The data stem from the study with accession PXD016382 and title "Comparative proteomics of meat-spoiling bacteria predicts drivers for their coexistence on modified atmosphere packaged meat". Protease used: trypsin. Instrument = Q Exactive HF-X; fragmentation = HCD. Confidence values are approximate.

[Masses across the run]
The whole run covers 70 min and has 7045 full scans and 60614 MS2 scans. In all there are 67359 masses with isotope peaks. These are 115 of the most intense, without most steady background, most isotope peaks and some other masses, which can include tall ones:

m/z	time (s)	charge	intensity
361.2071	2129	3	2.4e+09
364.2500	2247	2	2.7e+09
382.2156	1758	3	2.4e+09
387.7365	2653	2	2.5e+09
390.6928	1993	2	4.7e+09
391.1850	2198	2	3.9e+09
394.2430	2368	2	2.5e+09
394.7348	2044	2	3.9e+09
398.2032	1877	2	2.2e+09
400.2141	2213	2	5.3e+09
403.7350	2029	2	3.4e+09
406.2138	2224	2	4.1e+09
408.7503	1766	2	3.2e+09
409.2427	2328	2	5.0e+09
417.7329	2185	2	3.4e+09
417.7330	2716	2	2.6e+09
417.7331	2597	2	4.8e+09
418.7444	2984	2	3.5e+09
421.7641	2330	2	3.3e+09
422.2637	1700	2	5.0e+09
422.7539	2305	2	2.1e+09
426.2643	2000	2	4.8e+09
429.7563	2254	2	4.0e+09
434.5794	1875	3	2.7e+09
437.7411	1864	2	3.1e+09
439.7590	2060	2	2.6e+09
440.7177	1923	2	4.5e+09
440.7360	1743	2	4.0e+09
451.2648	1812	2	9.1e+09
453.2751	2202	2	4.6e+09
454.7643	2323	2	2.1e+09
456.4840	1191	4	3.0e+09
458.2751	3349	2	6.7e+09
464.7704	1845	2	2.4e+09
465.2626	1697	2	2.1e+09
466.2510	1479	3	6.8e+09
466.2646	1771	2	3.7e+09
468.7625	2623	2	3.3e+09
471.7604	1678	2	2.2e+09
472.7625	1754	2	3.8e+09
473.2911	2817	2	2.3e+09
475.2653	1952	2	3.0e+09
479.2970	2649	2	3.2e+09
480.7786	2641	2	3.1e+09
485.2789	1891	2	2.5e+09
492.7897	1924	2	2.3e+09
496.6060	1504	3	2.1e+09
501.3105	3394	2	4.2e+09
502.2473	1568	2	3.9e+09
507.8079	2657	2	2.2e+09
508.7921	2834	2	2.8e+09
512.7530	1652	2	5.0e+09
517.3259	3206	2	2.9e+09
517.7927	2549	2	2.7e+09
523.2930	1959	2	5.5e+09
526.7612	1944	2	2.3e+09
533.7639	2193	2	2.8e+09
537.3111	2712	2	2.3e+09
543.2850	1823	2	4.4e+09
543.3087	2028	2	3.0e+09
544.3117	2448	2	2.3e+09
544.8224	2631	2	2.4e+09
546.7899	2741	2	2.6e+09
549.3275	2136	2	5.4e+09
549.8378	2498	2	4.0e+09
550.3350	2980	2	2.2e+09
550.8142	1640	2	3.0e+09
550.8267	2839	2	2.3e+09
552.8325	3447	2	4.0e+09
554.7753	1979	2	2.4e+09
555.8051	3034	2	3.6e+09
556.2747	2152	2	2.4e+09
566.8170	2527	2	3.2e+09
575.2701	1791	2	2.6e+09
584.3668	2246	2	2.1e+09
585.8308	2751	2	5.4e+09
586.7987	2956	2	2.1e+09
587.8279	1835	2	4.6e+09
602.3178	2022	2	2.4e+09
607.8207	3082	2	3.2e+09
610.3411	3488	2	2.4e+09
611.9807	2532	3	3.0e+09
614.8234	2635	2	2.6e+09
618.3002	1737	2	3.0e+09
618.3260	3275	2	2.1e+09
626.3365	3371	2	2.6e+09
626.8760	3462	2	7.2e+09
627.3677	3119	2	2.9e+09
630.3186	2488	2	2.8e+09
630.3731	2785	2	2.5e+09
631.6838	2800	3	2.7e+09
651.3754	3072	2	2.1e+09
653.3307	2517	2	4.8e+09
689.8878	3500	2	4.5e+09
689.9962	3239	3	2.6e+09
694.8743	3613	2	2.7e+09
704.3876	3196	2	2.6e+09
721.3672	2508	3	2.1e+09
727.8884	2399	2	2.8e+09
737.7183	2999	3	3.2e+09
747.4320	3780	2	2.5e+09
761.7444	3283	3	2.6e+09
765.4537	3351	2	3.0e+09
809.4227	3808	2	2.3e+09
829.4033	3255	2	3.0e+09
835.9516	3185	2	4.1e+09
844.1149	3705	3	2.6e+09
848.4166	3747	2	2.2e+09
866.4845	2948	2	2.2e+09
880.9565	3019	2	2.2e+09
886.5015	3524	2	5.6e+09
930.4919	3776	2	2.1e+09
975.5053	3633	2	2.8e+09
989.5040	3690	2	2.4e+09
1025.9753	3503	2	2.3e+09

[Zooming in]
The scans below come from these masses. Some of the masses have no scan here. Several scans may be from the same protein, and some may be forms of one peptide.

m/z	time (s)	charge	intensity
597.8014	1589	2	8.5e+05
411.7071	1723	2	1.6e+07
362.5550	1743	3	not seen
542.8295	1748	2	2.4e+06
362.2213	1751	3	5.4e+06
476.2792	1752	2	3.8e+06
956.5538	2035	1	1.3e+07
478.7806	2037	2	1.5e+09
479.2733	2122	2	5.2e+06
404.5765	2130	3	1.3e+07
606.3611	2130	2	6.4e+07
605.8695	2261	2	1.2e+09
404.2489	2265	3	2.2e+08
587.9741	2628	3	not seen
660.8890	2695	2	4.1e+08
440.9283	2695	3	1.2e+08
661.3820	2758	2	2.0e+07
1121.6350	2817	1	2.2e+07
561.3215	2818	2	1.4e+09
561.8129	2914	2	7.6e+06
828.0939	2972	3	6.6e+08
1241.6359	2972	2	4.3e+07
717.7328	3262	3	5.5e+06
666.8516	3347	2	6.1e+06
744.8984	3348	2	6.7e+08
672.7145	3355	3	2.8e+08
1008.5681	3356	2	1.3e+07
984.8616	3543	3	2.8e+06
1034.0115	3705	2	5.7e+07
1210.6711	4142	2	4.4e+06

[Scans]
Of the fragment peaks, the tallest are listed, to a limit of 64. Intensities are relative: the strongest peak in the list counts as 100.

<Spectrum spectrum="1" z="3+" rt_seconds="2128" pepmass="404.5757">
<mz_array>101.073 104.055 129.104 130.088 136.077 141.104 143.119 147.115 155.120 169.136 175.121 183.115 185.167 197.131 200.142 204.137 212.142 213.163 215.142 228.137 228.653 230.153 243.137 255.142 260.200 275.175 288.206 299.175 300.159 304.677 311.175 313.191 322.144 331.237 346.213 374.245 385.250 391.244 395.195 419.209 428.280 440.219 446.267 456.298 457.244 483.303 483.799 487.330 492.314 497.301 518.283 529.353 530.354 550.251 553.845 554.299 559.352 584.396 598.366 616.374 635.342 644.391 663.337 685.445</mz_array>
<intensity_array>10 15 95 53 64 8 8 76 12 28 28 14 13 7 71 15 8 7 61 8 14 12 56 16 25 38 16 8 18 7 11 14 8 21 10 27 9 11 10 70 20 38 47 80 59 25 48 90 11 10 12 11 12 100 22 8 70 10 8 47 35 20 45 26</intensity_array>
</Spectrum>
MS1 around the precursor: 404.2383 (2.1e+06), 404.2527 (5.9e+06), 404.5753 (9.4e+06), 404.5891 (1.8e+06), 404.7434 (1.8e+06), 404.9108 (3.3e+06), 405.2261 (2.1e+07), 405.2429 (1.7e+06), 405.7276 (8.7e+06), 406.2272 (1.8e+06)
Annotation:
129.104	y1-18
147.115	y1
200.142	b2
559.352	y5
457.244	b4
130.088	y1-17
446.267	y4
440.219	b4-17
260.200	y2
331.237	y3
300.159	int. LN(+0.98)A
183.115	b2-17
311.175	b3-18
101.073	imm Q
554.299	b5
Sequences that fit: {"KAEQPVLN(+0.98)ALK": "confident"}
From: Chaperone protein DnaK (dnaK, A0A9Q3XUY8)

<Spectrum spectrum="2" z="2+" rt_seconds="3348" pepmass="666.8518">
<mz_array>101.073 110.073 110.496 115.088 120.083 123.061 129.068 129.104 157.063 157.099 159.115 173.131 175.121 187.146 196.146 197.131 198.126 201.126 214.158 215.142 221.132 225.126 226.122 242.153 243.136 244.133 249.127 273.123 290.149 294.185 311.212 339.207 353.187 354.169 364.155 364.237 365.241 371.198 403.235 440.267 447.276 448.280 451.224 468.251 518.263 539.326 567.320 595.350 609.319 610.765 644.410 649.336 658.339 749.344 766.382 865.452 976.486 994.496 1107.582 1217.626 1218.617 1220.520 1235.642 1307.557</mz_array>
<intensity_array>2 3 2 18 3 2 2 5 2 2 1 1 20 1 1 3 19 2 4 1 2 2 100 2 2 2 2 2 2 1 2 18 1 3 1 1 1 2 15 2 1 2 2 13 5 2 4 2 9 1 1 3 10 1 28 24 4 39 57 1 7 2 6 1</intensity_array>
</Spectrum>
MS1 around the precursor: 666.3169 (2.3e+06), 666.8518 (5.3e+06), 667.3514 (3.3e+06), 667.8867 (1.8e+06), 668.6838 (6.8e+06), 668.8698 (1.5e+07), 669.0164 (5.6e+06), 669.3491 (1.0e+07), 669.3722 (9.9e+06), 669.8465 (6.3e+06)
Annotation:
226.122	b2
1107.582	y9
994.496	y8
766.382	y6
865.452	y7
175.121	y1
198.126	a2
339.207	b3
403.235	y3
468.251	b4
658.339	p-17^2
609.319	y10-18^2
1218.617	y10-17
1235.642	y10
518.263	y4
214.158	int. QI-28
976.486	y8-18
567.320	b5
120.083	imm F
242.153	int. QI
221.132	int. TF-28
101.073	imm Q
249.127	int. TF
290.149	y2
201.126	int. VT
311.212	a3
243.136	int. IE
539.326	a5
451.224	b4-17
371.198	int. QIE
225.126	int. IE-18
273.123	y2-17
173.131	int. VT-28
364.155	int. TFD
215.142	int. IE-28
353.187	int. QIE-18
1217.626	y10-18
Sequences that fit: {"PQIEVTFDIDR": "confident"}
From: Chaperone protein DnaK (dnaK, A0A9Q3XUY8)

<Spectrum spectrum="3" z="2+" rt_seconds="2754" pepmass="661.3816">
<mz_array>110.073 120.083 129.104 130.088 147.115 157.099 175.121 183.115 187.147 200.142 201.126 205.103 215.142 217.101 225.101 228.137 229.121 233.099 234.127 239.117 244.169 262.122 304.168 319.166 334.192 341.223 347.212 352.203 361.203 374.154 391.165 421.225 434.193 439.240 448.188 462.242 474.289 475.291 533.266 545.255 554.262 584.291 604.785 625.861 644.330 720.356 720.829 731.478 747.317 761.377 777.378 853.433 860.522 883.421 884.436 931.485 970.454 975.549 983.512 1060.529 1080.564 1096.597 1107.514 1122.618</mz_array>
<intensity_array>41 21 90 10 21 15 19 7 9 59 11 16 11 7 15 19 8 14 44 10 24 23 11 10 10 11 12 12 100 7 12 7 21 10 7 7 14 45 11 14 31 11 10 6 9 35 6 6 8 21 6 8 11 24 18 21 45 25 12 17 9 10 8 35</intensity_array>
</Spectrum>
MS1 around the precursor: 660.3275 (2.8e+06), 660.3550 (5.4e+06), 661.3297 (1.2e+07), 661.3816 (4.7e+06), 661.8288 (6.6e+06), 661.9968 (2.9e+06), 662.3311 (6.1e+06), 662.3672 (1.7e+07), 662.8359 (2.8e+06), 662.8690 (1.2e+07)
Annotation:
129.104	y1-18
200.142	b2
1122.618	y10
975.549	y9
120.083	imm F
147.115	y1
347.212	b3
860.522	y8
130.088	y1-17
183.115	b2-17
462.242	b4
625.861	y11^2
731.478	y7
Sequences that fit: {"AKFN(+0.98)EITASLVK": "confident"}
From: Chaperone protein DnaK (dnaK, A0A9Q3XUY8)

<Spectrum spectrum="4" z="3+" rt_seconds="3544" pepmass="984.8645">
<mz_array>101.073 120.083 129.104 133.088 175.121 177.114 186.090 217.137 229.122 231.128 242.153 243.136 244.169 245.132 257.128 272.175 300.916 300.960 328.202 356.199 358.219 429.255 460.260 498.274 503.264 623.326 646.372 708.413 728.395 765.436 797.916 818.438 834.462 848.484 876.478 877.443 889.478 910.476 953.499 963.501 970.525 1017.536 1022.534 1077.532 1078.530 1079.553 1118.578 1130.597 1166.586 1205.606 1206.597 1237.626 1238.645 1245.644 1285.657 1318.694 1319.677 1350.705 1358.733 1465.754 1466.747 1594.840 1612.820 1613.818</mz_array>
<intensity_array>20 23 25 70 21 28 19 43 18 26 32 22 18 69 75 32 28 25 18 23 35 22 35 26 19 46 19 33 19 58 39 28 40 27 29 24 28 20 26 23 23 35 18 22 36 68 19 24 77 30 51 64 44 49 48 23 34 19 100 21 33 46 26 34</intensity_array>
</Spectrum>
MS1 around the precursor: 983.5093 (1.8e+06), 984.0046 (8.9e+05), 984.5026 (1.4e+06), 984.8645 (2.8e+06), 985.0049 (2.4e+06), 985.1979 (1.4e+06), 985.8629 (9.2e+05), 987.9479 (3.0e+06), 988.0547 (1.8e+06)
Annotation:
1358.733	b13
1166.586	y11
1079.553	y10
1237.626	y12
765.436	y7
1245.644	b12
623.326	b12^2
1594.840	y15
797.916	y15^2
1017.536	b10
358.219	int. LPF
708.413	y6
876.478	y8-17
818.438	b8
889.478	b9
498.274	y4
1130.597	b11
120.083	imm F
429.255	int. PFIA
101.073	imm Q
503.264	y9-17^2
1350.705	y13
728.395	b14^2
1022.534	y9
Sequences that fit: {"KTLSSATEAQIDLPFIASGEQGPLHLQT": "confident"}
From: Chaperone protein DnaK (dnaK, A0A9Q3XUY8)

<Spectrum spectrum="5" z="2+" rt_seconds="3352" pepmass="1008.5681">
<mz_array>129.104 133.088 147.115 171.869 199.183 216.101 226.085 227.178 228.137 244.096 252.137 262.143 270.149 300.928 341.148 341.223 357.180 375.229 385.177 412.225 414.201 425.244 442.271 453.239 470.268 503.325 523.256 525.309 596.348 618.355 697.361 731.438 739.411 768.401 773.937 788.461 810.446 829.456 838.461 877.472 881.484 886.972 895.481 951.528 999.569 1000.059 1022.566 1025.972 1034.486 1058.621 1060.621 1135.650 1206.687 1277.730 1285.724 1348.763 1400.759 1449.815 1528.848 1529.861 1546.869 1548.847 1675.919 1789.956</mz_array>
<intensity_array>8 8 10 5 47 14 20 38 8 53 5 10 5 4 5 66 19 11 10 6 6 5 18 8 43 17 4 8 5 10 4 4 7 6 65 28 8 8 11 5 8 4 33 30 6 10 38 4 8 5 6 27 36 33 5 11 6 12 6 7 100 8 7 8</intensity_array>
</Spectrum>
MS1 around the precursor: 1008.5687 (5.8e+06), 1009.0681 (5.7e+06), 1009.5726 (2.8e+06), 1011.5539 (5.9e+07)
Annotation:
1546.869	y15
341.223	b3
773.937	y15^2
244.096	int. NE
199.183	a2
470.268	b4
227.178	b2
1022.566	y9
1206.687	y11
1277.730	y12
895.481	y17^2
951.528	y8
788.461	y7
1135.650	y10
226.085	int. NE-18
357.180	int. INE
442.271	a4
503.325	y4
216.101	int. NE-28
1449.815	y14
1348.763	y13
375.229	y3
838.461	y16^2
262.143	y2
1000.059	p-17^2
147.115	y1
618.355	y5
129.104	y1-18
881.484	b9
1789.956	y17
829.456	y16-18^2
810.446	b8
453.239	b4-17
525.309	int. PTAAAL
228.137	int. IN
739.411	b7
1529.861	y15-18 M+1
1675.919	y16
1528.848	y15-18
412.225	int. PTAAA
999.569	p-18^2
270.149	int. PTA
341.148	int. NEP
252.137	int. PTA-18
886.972	y17-17^2
731.438	y6
Sequences that fit: {"IINEPTAAALAYGLDKLDK": "confident"}
From: Chaperone protein DnaK (dnaK, A0A9Q3XUY8)

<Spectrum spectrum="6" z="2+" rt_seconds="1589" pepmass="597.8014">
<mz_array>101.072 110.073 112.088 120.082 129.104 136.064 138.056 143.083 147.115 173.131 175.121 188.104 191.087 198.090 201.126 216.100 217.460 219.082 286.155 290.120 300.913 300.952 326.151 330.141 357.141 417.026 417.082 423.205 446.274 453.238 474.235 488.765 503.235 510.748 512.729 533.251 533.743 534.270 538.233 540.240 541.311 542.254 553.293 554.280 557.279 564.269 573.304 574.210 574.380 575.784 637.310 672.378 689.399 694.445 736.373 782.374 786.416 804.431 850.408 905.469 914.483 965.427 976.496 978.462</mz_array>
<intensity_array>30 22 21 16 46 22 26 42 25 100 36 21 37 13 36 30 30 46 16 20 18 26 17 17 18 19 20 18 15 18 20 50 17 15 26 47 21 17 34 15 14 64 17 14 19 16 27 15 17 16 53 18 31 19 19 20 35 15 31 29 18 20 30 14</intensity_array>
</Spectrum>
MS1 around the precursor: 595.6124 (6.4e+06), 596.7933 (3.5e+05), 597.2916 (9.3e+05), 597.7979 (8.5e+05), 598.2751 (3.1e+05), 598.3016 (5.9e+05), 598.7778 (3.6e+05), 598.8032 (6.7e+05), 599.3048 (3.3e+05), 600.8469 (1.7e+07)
Annotation:
488.765	y9^2
219.082	b2
191.087	a2
175.121	y1
786.416	y7-18
689.399	y6
976.496	y9
905.469	y8
112.088	imm R-17
290.120	b3
453.238	y8^2
672.378	y6-17
574.380	y5
446.274	y4
804.431	y7
510.748	b10^2
554.280	y10^2
Sequences that fit: {"SMATDN(+0.98)KTLGR": "confident"}
From: Chaperone protein DnaK (dnaK, A0A9Q3XUY8)

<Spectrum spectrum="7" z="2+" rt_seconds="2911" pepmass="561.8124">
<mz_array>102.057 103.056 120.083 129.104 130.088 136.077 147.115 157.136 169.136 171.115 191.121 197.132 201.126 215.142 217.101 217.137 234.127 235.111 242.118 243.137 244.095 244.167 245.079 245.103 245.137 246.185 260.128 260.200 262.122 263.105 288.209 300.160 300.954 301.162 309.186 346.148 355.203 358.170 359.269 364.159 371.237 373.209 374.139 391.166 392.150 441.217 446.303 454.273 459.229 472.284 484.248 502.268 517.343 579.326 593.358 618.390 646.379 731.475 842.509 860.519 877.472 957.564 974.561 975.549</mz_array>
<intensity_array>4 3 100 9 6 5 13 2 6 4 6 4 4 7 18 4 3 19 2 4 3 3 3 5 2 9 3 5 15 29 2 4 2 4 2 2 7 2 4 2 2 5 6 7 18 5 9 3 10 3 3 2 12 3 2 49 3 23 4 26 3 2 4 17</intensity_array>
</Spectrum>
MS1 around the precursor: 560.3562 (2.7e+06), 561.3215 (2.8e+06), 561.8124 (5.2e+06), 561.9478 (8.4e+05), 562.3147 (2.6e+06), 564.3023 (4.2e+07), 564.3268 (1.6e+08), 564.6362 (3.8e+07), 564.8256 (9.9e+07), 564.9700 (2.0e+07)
Against scan 3, the neutral mass is about 199.14 Da lighter. Recurring here: scan 3's y1, y7, y8 and y9. Moved by the same mass: scan 3's b4 to 263.105 (b2 here).
Annotation:
120.083	imm F
618.390	y6
263.105	b2
860.519	y8
731.475	y7
235.111	a2
392.150	b3
975.549	y9
147.115	y1
517.343	y5
446.303	y4
129.104	y1-18
246.185	y2
215.142	int. IT
374.139	b3-18
130.088	y1-17
359.269	y3
842.509	y8-18
102.057	imm E
197.132	int. IT-18
243.137	int. EI
201.126	int. SL
245.079	int. N(+0.98)E
260.128	int. TAS
371.237	int. ASLV
242.118	int. TAS-18
364.159	a3
Sequences that fit: {"FN(+0.98)EITASLVK": "confident"}
From: Chaperone protein DnaK (dnaK, A0A9Q3XUY8)

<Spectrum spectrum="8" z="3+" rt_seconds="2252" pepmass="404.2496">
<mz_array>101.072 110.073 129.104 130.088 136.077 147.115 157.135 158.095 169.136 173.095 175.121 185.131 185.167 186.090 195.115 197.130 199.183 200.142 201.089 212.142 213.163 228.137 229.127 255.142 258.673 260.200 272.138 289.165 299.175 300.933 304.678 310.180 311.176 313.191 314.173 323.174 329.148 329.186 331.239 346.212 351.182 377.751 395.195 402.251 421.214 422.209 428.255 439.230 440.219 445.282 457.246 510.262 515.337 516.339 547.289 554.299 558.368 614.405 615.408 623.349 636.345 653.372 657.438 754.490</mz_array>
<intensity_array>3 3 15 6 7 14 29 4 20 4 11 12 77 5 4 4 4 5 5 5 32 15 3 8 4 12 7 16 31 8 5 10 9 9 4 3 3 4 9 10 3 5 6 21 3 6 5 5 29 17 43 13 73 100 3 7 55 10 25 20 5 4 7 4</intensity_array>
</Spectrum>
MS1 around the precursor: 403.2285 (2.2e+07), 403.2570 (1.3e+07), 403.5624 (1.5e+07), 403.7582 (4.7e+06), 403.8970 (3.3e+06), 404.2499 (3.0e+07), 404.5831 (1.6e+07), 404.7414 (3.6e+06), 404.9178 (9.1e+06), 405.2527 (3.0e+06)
Relative to scan 1, the neutral mass is about 0.98 Da lighter. Shared peaks include scan 1's b2, b4, b5, y1, y2 and y3. Moved by the same mass: that scan's y4 to 445.282, y5 to 558.368.
Annotation:
558.368	y5
457.246	b4
299.175	int. LNA
440.219	b4-17
445.282	y4
129.104	y1-18
147.115	y1
260.200	y2
331.239	y3
311.176	b3-18
554.299	b5
657.438	y6
130.088	y1-17
200.142	b2
636.345	b6-17
377.751	y7^2
428.255	y4-17
653.372	b6
754.490	y7
329.186	b3
101.072	imm Q
329.148	int. AEQ
229.127	b4^2
Sequences that fit: {"KAEQPVLNALK": "confident"}
From: Chaperone protein DnaK (dnaK, A0A9Q3XUY8)

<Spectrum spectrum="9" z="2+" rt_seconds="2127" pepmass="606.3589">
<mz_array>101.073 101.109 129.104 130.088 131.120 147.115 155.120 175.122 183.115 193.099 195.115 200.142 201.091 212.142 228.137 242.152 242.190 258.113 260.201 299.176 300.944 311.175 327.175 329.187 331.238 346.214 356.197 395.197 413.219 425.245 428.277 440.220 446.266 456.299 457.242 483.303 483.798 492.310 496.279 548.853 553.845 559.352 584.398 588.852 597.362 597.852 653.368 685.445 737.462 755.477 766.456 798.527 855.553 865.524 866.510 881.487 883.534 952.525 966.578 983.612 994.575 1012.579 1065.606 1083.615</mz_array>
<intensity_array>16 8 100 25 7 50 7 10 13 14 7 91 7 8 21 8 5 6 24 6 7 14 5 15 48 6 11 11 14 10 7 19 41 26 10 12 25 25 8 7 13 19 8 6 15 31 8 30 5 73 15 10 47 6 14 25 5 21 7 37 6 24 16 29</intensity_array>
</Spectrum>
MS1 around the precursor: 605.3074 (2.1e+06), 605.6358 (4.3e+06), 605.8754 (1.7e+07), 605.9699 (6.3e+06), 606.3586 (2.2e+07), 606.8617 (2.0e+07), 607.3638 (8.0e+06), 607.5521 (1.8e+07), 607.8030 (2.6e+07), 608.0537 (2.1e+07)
The same neutral mass as scan 1, at another charge and at about the same time. Shared peaks include scan 1's b2, b4, y1, y2, y3, y4 and y5.
Annotation:
129.104	y1-18
200.142	b2
755.477	y7
147.115	y1
331.238	y3
446.266	y4
597.852	p-17^2
1083.615	y10
130.088	y1-17
881.487	b8
260.201	y2
1012.579	y9
952.525	b9
440.220	b4-17
559.352	y5
1065.606	b10
101.073	imm Q
329.187	b3
597.362	p-18^2
766.456	b7
866.510	y8-17
311.175	b3-18
183.115	b2-17
457.242	b4
425.245	int. PVLN(+0.98)
653.368	b6
101.109	a1
201.091	int. AE
994.575	y9-18
258.113	int. EQ
242.190	y2-18
883.534	y8
Sequences that fit: {"KAEQPVLN(+0.98)ALK": "confident"}
From: Chaperone protein DnaK (dnaK, A0A9Q3XUY8)

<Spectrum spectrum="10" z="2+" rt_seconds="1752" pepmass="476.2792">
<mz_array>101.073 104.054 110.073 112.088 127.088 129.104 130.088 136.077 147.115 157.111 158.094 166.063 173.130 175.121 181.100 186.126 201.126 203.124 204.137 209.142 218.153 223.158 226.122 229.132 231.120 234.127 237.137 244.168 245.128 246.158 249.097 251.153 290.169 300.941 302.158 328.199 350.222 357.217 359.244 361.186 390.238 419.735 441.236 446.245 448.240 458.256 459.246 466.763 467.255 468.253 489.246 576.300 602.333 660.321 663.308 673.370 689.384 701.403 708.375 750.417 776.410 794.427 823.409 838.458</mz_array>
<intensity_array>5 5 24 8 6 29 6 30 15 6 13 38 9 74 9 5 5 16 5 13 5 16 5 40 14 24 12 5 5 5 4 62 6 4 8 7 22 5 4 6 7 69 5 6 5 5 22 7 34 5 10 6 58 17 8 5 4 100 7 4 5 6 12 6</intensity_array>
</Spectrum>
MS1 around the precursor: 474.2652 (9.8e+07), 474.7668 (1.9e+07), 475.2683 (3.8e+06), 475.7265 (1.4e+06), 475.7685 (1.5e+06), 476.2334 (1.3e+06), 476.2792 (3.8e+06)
Annotation:
701.403	y6
175.121	y1
419.735	y7^2
251.153	b2
602.333	y5
110.073	imm H
350.222	b3
223.158	a2
209.142	int. HV-28
158.094	y1-17
237.137	int. HV
489.246	y4
112.088	imm R-17
157.111	y1-18
361.186	y3
838.458	y7
245.128	y4^2
101.073	imm Q
Sequences that fit: {"IHVLQGER": "confident"}
From: Chaperone protein DnaK (dnaK, A0A9Q3XUY8)

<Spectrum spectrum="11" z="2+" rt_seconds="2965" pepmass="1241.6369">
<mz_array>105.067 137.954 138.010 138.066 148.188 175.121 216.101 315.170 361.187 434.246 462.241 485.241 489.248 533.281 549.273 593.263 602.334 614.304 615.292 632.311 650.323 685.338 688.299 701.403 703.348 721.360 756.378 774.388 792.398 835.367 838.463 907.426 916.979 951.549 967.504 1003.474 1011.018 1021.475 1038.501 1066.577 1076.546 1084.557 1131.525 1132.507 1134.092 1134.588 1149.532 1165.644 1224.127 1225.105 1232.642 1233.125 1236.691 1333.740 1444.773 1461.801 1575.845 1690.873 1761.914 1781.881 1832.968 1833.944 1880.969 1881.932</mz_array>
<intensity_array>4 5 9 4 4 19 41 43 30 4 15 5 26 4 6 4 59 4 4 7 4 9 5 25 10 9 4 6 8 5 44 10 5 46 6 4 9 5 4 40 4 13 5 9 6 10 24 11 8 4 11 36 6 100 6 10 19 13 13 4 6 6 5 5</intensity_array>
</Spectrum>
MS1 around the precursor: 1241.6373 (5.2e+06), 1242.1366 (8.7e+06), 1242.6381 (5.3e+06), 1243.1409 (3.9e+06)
Relative to scan 10, this peptide measures about 1530.72 Da heavier. Shared peaks include that scan's y1, y3, y4, y5, y6 and y7. Shifted by that mass: that scan's b2 to 1781.881 (b17 here).
Annotation:
1333.740	y12
602.334	y5
951.549	y8
838.463	y7
315.170	b3
216.101	b2
1066.577	y9
1233.125	p-17^2
361.187	y3
489.248	y4
701.403	y6
1149.532	b11
175.121	y1
1575.845	y14
462.241	b4
1690.873	y15
1761.914	y16
1084.557	y20^2
1165.644	y10
1134.588	y21^2 M+1
1461.801	y13
907.426	b9
703.348	b7-18
1132.507	b11-17
721.360	b7
1011.018	y19^2
792.398	b8
632.311	b6-18
549.273	b5
1134.092	y21^2
1236.691	y11
774.388	b8-18
1444.773	y13-17
967.504	y18^2
1131.525	b11-18
1021.475	b10
916.979	y17^2
434.246	a4
650.323	b6
1781.881	b17
Sequences that fit: {"SQVFSTAADNQPAVDIHVLQGER": "confident"}
From: Chaperone protein DnaK (dnaK, A0A9Q3XUY8)

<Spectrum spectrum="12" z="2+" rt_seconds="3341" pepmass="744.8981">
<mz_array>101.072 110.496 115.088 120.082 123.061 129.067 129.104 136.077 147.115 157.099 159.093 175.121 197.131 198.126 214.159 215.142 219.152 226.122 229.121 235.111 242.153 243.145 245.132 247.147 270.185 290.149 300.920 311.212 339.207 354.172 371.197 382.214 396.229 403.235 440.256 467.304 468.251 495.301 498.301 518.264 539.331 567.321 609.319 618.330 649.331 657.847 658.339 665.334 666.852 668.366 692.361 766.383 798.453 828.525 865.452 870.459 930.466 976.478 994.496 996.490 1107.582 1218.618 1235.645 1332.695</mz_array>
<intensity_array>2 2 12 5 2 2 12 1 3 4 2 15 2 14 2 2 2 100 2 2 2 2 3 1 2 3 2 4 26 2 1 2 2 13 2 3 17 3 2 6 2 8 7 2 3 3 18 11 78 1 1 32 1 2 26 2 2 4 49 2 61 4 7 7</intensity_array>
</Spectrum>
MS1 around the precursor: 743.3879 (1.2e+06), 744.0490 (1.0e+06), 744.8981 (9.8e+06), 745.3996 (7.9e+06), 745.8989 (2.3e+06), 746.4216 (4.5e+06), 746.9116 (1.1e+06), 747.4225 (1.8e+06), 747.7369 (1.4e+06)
Relative to scan 2, the neutral mass is about 156.09 Da heavier. The two peak together, so the shorter may have broken off the longer in the ion source. The peaks in common include that scan's y2, y3, y4, y6, y7, y8, y9 and y10. Shifted by that mass: that scan's b2 to 382.214 (b4 here), b3 to 495.301 (b5 here).
Annotation:
226.122	int. PQ
666.852	y11^2
1107.582	y9
994.496	y8
766.383	y6
339.207	int. PQI
865.452	y7
658.339	y11-17^2
468.251	int. PQIE
175.121	y1
198.126	int. PQ-28
403.235	y3
129.104	a2
665.334	y5
567.321	int. PQIEV
609.319	y10-18^2
1332.695	y11
1235.645	y10
518.264	y4
120.082	imm F
1218.618	y10-17
157.099	b2
976.478	y8-18
290.149	y2
495.301	b5
657.847	y11-18^2
467.304	a5
214.159	int. QI-28
242.153	int. QI
229.121	int. EV
618.330	y10^2
382.214	b4
101.072	imm Q
197.131	int. VP
371.197	int. QIE
668.366	int. PQIEVT
Sequences that fit: {"GVPQIEVTFDIDR": "confident"}
From: Chaperone protein DnaK (dnaK, A0A9Q3XUY8)

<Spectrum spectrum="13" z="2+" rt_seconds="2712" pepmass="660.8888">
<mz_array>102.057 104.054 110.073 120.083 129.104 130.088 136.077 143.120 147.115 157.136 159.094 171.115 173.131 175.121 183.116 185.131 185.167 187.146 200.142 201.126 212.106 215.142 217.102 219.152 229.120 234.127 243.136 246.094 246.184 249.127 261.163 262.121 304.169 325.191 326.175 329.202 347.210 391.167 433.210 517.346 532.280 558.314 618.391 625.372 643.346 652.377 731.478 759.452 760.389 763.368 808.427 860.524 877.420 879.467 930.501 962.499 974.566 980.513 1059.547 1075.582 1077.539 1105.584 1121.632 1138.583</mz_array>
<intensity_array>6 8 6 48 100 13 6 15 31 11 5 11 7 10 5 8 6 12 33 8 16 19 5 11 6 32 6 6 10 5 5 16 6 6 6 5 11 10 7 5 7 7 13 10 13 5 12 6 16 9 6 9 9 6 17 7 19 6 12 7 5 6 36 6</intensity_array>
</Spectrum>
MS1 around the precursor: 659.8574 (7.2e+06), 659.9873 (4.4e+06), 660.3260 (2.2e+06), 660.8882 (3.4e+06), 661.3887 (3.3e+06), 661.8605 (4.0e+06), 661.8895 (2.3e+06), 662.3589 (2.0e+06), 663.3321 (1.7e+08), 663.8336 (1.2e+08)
Against scan 3, this peptide measures about 0.99 Da lighter. Shared peaks include scan 3's b2, b3, y1, y7 and y8. Moved by the same mass, divided by the ion's charge: scan 3's y9 to 974.566, y10 to 1121.632, y11^2 to 625.372.
Annotation:
129.104	y1-18
120.083	imm F
1121.632	y10
200.142	b2
147.115	y1
974.566	y9
130.088	y1-17
618.391	y6
731.478	y7
347.210	b3
625.372	y11^2
246.184	y2
860.524	y8
1075.582	b10
962.499	b9
102.057	imm E
517.346	y5
183.116	b2-17
329.202	b3-18
652.377	p-17^2
Sequences that fit: {"AKFNEITASLVK": "confident"}
From: Chaperone protein DnaK (dnaK, A0A9Q3XUY8)
Likely also present: NFEGIVEVNGDK [z=2] - b2 262.121, b3 391.167, y4 433.210, y5 532.280, y7 760.389, y9 930.501, y10 1059.547

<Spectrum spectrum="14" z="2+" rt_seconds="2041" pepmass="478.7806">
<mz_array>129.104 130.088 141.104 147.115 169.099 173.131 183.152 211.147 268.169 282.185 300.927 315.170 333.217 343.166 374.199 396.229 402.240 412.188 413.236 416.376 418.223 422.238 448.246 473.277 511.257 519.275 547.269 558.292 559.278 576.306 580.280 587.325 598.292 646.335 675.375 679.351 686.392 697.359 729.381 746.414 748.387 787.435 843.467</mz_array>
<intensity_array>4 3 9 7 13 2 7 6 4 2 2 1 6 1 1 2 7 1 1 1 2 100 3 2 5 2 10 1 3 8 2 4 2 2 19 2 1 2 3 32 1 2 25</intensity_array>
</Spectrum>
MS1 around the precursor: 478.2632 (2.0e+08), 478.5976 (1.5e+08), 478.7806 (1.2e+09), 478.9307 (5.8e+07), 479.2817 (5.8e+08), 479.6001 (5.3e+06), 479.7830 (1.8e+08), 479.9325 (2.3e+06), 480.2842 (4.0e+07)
Annotation:
422.238	y8^2
746.414	y7
843.467	y8
675.375	y6
169.099	int. PA
141.104	int. PA-28
576.306	y5
147.115	y1
183.152	a2
333.217	y3
211.147	b2
511.257	int. PAVQD
129.104	y1-18
268.169	int. PAV
448.246	y4
130.088	y1-17
729.381	y7-17
559.278	y5-17
598.292	int. PAVQDS
282.185	b3
396.229	int. PAVQ
558.292	y5-18
413.236	y8-18^2
343.166	int. VQD
Sequences that fit: {"IPAVQDSVK": "confident"}
From: Chaperone protein DnaK (dnaK, A0A9Q3XUY8)

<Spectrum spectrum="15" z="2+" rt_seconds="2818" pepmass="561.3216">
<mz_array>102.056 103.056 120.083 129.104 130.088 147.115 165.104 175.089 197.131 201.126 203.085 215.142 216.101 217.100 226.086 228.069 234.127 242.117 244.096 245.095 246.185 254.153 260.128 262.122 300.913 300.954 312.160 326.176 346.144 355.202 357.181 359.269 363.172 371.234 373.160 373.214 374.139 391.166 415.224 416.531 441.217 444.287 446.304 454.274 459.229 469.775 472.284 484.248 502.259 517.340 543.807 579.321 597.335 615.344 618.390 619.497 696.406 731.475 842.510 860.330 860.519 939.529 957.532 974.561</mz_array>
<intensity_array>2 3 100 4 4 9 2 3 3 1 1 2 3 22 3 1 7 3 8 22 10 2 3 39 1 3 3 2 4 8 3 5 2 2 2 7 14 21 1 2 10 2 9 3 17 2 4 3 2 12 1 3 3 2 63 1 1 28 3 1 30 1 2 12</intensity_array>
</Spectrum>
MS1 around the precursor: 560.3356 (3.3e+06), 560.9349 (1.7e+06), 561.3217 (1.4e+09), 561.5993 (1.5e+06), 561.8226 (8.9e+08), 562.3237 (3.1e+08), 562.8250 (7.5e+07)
Against scan 7, this peptide measures about 0.98 Da lighter. The peaks in common include that scan's y1, y2, y3, y4, y5, y6, y7 and y8. Moved by the same mass: scan 7's b2 to 262.122, b3 to 391.166, y9 to 974.561.
Annotation:
120.083	imm F
618.390	y6
262.122	b2
860.519	y8
731.475	y7
245.095	b2-17
391.166	b3
374.139	b3-17
517.340	y5
974.561	y9
246.185	y2
147.115	y1
446.304	y4
244.096	int. NE
373.214	int. ITAS
234.127	a2
359.269	y3
130.088	y1-17
129.104	y1-18
226.086	int. NE-18
260.128	int. TAS
842.510	y8-18
197.131	int. IT-18
216.101	int. NE-28
357.181	int. NEI
242.117	int. TAS-18
215.142	int. IT
363.172	a3
957.532	y9-17
102.056	imm E
373.160	b3-18
371.234	int. ASLV
201.126	int. SL
415.224	int. EITA
Sequences that fit: {"FNEITASLVK": "confident"}
From: Chaperone protein DnaK (dnaK, A0A9Q3XUY8)

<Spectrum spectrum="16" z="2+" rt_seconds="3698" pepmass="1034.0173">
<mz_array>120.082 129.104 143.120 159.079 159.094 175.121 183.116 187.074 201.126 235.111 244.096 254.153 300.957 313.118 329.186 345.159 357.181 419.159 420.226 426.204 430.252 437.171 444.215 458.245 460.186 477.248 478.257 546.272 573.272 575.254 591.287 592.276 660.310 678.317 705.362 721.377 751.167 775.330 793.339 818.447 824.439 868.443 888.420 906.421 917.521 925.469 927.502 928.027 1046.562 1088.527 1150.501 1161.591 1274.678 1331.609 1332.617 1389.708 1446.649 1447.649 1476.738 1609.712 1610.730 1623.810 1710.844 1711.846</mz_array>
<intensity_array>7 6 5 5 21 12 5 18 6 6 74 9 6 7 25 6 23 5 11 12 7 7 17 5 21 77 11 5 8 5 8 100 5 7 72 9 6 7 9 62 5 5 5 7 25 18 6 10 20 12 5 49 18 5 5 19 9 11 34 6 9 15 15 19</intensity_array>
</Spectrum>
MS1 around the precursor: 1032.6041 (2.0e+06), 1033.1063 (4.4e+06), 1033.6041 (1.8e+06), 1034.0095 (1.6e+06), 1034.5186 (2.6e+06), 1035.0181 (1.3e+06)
Annotation:
592.276	y6
477.248	y5
244.096	b3
705.362	y7
818.447	y8
1161.591	y11
1476.738	y14
329.186	a4
917.521	y9
357.181	b4
1046.562	y10
1389.708	y13
1711.846	y16 M+1
187.074	b2
1274.678	y12
444.215	b5
1623.810	y15
1710.844	y16
426.204	b5-18
175.121	y1
420.226	y4
573.272	b6-18
591.287	b6
120.082	imm F
437.171	int. SFSD
775.330	b8-18
678.317	b7
201.126	int. LS
235.111	int. SF
660.310	b7-18
575.254	y6-17
159.079	a2
183.116	int. LS-18
1150.501	b11
888.420	b9-18
Sequences that fit: {"DAGLSFSDIDEVILN(+0.98)GGSTR": "confident"}
From: Chaperone protein DnaK (dnaK, A0A9Q3XUY8)

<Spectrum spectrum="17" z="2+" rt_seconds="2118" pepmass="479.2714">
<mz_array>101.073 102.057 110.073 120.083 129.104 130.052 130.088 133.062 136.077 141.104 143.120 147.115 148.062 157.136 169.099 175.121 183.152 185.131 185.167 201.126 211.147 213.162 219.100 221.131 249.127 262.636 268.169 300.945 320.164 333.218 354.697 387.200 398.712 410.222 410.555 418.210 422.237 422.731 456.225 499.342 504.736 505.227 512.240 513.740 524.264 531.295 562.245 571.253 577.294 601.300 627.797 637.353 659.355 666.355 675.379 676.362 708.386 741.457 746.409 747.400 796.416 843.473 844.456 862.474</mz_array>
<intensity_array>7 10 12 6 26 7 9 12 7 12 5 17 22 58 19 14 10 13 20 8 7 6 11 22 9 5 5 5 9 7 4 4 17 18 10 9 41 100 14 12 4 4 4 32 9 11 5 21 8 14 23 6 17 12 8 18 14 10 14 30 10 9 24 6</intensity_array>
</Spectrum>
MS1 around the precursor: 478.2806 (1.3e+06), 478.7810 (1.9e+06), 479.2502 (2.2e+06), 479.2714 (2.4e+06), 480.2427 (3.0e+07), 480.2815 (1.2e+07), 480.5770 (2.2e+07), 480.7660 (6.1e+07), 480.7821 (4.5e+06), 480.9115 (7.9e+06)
Against scan 14, the neutral mass is about 0.98 Da heavier. Shared peaks include that scan's b2, y1 and y3. Moved by the same mass, divided by the ion's charge: scan 14's y5 to 577.294, y6 to 676.362, y7 to 747.400, y8 to 844.456, y8^2 to 422.731.
Annotation:
422.731	y8^2
747.400	y7
129.104	y1-18
844.456	y8
676.362	y6
147.115	y1
183.152	a2
130.088	y1-17
577.294	y5
211.147	b2
333.218	y3
268.169	int. PAV
512.240	int. PAVQ(+0.98)D
Sequences that fit: {"IPAVQ(+0.98)DSVK": "confident"}
From: Chaperone protein DnaK (dnaK, A0A9Q3XUY8)

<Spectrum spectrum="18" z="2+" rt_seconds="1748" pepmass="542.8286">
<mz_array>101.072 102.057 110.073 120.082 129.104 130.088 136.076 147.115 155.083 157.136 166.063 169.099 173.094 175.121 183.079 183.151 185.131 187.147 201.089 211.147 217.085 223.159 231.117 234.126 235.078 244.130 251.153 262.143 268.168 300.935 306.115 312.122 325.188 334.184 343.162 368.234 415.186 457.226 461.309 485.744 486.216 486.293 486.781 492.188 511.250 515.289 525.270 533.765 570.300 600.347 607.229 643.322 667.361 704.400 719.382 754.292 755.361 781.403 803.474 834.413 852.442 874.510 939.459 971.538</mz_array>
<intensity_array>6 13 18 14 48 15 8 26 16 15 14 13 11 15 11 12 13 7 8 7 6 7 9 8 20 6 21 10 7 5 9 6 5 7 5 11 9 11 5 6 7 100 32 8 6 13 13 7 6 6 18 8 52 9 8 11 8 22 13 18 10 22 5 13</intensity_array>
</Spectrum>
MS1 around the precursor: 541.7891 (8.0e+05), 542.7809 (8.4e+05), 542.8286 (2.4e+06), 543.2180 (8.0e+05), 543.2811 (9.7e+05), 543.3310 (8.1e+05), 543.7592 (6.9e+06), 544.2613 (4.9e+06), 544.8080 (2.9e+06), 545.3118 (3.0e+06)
Compared with scan 14, this peptide measures about 128.10 Da heavier. Recurring here: scan 14's b2 and y1. Moved by the same mass, divided by the ion's charge: that scan's y3 to 461.309 (y4 here), y5 to 704.400 (y6 here), y6 to 803.474 (y7 here), y7 to 874.510 (y8 here), y8^2 to 486.293 (y9^2 here).
Annotation:
486.293	y9^2
129.104	y1-18
147.115	y1
874.510	y8
130.088	y1-17
803.474	y7
183.151	a2
704.400	y6
211.147	b2
101.072	imm Q
461.309	y4
Sequences that fit: {"IPAVQDSVKK": "probable"}
From: Chaperone protein DnaK (dnaK, A0A9Q3XUY8)

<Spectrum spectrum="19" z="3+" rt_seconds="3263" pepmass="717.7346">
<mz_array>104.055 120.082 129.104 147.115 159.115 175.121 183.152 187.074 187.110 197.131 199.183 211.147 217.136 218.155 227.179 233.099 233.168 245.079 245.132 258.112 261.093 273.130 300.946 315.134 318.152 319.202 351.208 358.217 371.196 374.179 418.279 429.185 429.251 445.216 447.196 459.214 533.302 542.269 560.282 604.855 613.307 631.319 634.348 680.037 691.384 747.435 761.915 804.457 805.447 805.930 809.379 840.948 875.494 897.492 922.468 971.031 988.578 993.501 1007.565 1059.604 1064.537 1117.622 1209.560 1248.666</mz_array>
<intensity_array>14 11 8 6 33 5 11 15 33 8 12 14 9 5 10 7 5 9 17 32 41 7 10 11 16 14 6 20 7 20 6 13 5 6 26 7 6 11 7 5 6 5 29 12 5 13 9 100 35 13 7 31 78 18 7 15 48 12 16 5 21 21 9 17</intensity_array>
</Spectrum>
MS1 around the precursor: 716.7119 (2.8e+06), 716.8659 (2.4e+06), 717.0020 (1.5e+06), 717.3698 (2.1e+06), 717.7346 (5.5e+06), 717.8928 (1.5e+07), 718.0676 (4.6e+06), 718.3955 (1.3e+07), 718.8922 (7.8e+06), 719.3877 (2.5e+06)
Annotation:
804.457	y7
840.948	y16^2
358.217	b3
897.492	y17^2
245.132	y2-17
971.031	y18^2
211.147	b2
680.037	y19^3
183.152	a2
120.082	imm F
315.134	int. GEQ
761.915	y14^2
175.121	y1
691.384	y6
604.855	y11^2
Sequences that fit: {"LPFIASGEQGPLHLQTSLSR": "probable"}
From: Chaperone protein DnaK (dnaK, A0A9Q3XUY8)

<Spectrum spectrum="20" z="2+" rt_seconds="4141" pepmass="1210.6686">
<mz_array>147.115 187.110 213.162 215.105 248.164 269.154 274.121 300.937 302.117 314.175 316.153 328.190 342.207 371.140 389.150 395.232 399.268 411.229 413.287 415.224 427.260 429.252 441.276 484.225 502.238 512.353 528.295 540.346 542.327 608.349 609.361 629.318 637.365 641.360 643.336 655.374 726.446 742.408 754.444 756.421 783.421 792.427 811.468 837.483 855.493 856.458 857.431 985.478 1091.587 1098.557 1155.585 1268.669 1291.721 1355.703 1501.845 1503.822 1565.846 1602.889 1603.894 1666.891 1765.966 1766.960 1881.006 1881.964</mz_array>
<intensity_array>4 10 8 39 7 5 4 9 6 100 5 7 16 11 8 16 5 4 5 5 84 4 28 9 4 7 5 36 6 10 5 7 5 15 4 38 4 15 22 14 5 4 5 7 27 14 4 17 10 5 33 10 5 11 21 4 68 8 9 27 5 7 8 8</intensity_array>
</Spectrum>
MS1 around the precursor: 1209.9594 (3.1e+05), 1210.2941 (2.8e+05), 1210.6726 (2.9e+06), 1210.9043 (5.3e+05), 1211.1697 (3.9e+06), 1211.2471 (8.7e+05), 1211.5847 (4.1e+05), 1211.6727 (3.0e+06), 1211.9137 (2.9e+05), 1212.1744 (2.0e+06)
Annotation:
314.175	b3
427.260	b4
1565.846	y15
215.105	b2
655.374	b6
540.346	b5
1155.585	y11
441.276	int. VLLD
855.493	b8
1666.891	y16
754.444	b7
1501.845	y15-64
985.478	y9
395.232	y3
342.207	int. LLD
1355.703	y13
1268.669	y12
608.349	y6
1091.587	y11-64
187.110	a2
1603.894	y16-64 M+1
1602.889	y16-64
213.162	int. VL
1881.006	y18
512.353	a5
248.164	y2
328.190	int. LDV
837.483	b8-18
1766.960	y17 M+1
637.365	b6-18
316.153	int. DVT
783.421	y15^2
1098.557	y10
1765.966	y17
399.268	a4
726.446	a7
147.115	y1
Sequences that fit: {"DVVLLDVTPLSLGIETM(+15.99)GGVFTK": "confident"}
From: Chaperone protein DnaK (dnaK, A0A9Q3XUY8)

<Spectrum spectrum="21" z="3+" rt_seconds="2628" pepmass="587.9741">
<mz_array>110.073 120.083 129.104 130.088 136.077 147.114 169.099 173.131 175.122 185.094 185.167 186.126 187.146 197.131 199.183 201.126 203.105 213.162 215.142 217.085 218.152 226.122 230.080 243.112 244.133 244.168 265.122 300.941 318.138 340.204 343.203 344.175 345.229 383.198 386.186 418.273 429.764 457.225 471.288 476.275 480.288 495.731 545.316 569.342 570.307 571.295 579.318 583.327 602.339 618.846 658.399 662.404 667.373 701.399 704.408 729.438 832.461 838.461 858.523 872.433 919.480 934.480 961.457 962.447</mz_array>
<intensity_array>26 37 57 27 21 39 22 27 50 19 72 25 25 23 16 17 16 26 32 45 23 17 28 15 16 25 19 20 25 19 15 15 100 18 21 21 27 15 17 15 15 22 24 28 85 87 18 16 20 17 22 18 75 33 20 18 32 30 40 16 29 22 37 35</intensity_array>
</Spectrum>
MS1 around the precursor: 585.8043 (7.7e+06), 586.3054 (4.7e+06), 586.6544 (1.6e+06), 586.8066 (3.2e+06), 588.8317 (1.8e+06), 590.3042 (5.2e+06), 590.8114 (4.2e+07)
Against scan 11, the neutral mass is about 720.36 Da lighter. Recurring here: scan 11's y1, y5, y6 and y7.
Annotation:
667.373	y12^2
175.122	y1
701.399	y6
838.461	y7
110.073	imm H
602.339	y5
618.846	y11^2
583.327	y10^2
476.275	y8^2
Sequences that fit: {"ADNQPAVDIHVLQGER": "probable"}
From: Chaperone protein DnaK (dnaK, A0A9Q3XUY8)

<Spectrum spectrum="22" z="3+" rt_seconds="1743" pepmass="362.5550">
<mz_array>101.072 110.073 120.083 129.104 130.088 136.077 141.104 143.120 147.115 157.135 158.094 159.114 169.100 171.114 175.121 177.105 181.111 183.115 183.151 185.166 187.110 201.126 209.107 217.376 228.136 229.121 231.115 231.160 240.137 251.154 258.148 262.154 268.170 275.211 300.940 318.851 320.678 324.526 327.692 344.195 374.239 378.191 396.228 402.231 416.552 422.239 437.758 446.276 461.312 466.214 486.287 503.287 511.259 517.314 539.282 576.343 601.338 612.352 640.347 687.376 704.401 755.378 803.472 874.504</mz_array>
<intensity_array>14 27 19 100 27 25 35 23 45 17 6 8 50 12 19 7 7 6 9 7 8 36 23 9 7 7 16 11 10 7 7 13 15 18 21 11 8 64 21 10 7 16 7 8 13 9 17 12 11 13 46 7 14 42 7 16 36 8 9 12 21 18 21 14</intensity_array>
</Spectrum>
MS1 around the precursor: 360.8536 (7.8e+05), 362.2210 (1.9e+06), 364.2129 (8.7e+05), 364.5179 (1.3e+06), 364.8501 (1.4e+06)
Annotation:
129.104	y1-18
324.526	y9^3
486.287	y9^2
147.115	y1
130.088	y1-17
803.472	y7
704.401	y6
275.211	y2
437.758	y8^2
576.343	y5
268.170	int. PAV
511.259	int. PAVQD
874.504	y8
101.072	imm Q
687.376	y6-17
231.160	y4^2
461.312	y4
344.195	y6-17^2
183.151	a2
396.228	int. PAVQ
Sequences that fit: {"IPAVQDSVKK isolated at M+1": "confident"}
From: Chaperone protein DnaK (dnaK, A0A9Q3XUY8)

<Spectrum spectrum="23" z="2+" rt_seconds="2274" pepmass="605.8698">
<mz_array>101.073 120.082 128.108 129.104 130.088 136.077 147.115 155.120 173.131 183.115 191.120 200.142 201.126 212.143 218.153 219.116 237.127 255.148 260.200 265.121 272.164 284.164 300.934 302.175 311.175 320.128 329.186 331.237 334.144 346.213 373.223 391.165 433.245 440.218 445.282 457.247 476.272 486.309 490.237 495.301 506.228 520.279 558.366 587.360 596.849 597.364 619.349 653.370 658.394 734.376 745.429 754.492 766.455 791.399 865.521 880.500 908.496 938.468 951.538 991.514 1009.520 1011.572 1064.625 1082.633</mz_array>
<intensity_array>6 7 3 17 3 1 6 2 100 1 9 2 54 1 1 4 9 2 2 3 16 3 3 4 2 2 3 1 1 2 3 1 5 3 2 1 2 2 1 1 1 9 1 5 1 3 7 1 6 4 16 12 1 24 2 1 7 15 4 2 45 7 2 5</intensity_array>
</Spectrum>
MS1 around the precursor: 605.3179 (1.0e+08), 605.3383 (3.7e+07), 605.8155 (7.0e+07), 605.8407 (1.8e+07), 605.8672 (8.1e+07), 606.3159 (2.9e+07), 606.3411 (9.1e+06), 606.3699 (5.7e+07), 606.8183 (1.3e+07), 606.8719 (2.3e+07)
The same neutral mass as scan 8, at another charge and at about the same time. The peaks in common include scan 8's b4, b6, y1, y2, y3, y4, y5 and y7.
Annotation:
129.104	y1-18
754.492	y7
101.073	imm Q
147.115	y1
1082.633	y10
951.538	b9
329.186	b3
130.088	y1-17
440.218	b4-17
200.142	b2
260.200	y2
476.272	b9^2
1064.625	b10
445.282	y4
865.521	y8-17
311.175	b3-18
766.455	b7
183.115	b2-17
457.247	b4
558.366	y5
653.370	b6
880.500	b8
331.237	y3
Sequences that fit: {"KAEQPVLNALK": "probable"}
From: Chaperone protein DnaK (dnaK, A0A9Q3XUY8)
Likely also present: TVAFGDVSSQAK [z=2] - b2 201.126, y2 218.153, b3 272.164, y3 346.213, y4 433.245, y5 520.279, y6 619.349, y7 734.376, y8 791.399, y9 938.468

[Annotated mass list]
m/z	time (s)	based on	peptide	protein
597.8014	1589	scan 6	SMATDN(+0.98)KTLGR	dnaK
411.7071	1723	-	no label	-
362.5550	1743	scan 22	IPAVQDSVKK isolated at M+1	dnaK
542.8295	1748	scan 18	IPAVQDSVKK	dnaK
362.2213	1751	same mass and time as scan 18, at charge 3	IPAVQDSVKK	dnaK
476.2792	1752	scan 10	IHVLQGER	dnaK
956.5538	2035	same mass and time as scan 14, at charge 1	IPAVQDSVK	dnaK
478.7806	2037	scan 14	IPAVQDSVK	dnaK
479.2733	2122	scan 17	IPAVQ(+0.98)DSVK	dnaK
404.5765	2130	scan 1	KAEQPVLN(+0.98)ALK	dnaK
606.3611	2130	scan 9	KAEQPVLN(+0.98)ALK	dnaK
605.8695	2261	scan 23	KAEQPVLNALK	dnaK
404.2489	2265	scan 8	KAEQPVLNALK	dnaK
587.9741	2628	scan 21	ADNQPAVDIHVLQGER	dnaK
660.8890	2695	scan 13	AKFNEITASLVK	dnaK
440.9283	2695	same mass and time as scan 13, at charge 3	AKFNEITASLVK	dnaK
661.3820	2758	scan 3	AKFN(+0.98)EITASLVK	dnaK
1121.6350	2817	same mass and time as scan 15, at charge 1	FNEITASLVK	dnaK
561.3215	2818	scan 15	FNEITASLVK	dnaK
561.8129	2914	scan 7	FN(+0.98)EITASLVK	dnaK
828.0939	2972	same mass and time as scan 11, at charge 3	SQVFSTAADNQPAVDIHVLQGER	dnaK
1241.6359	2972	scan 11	SQVFSTAADNQPAVDIHVLQGER	dnaK
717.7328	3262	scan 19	LPFIASGEQGPLHLQTSLSR	dnaK
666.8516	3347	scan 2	PQIEVTFDIDR	dnaK
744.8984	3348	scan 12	GVPQIEVTFDIDR	dnaK
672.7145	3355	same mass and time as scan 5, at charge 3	IINEPTAAALAYGLDKLDK	dnaK
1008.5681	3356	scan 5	IINEPTAAALAYGLDKLDK	dnaK
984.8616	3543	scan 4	KTLSSATEAQIDLPFIASGEQGPLHLQT	dnaK
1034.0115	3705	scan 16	DAGLSFSDIDEVILN(+0.98)GGSTR	dnaK
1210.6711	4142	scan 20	DVVLLDVTPLSLGIETM(+15.99)GGVFTK	dnaK

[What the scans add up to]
- Scans 1, 2, 3, 4, 5, 6, 7, 8, 9, 10, 11, 12, 13, 14, 15, 16, 17, 18, 19, 20, 21, 22 and 23: 16 peptides of Chaperone protein DnaK (dnaK, A0A9Q3XUY8). These scans cover residues 143-161, 242-326, 359-381, 394-427 and 439-451 of its 614 residues.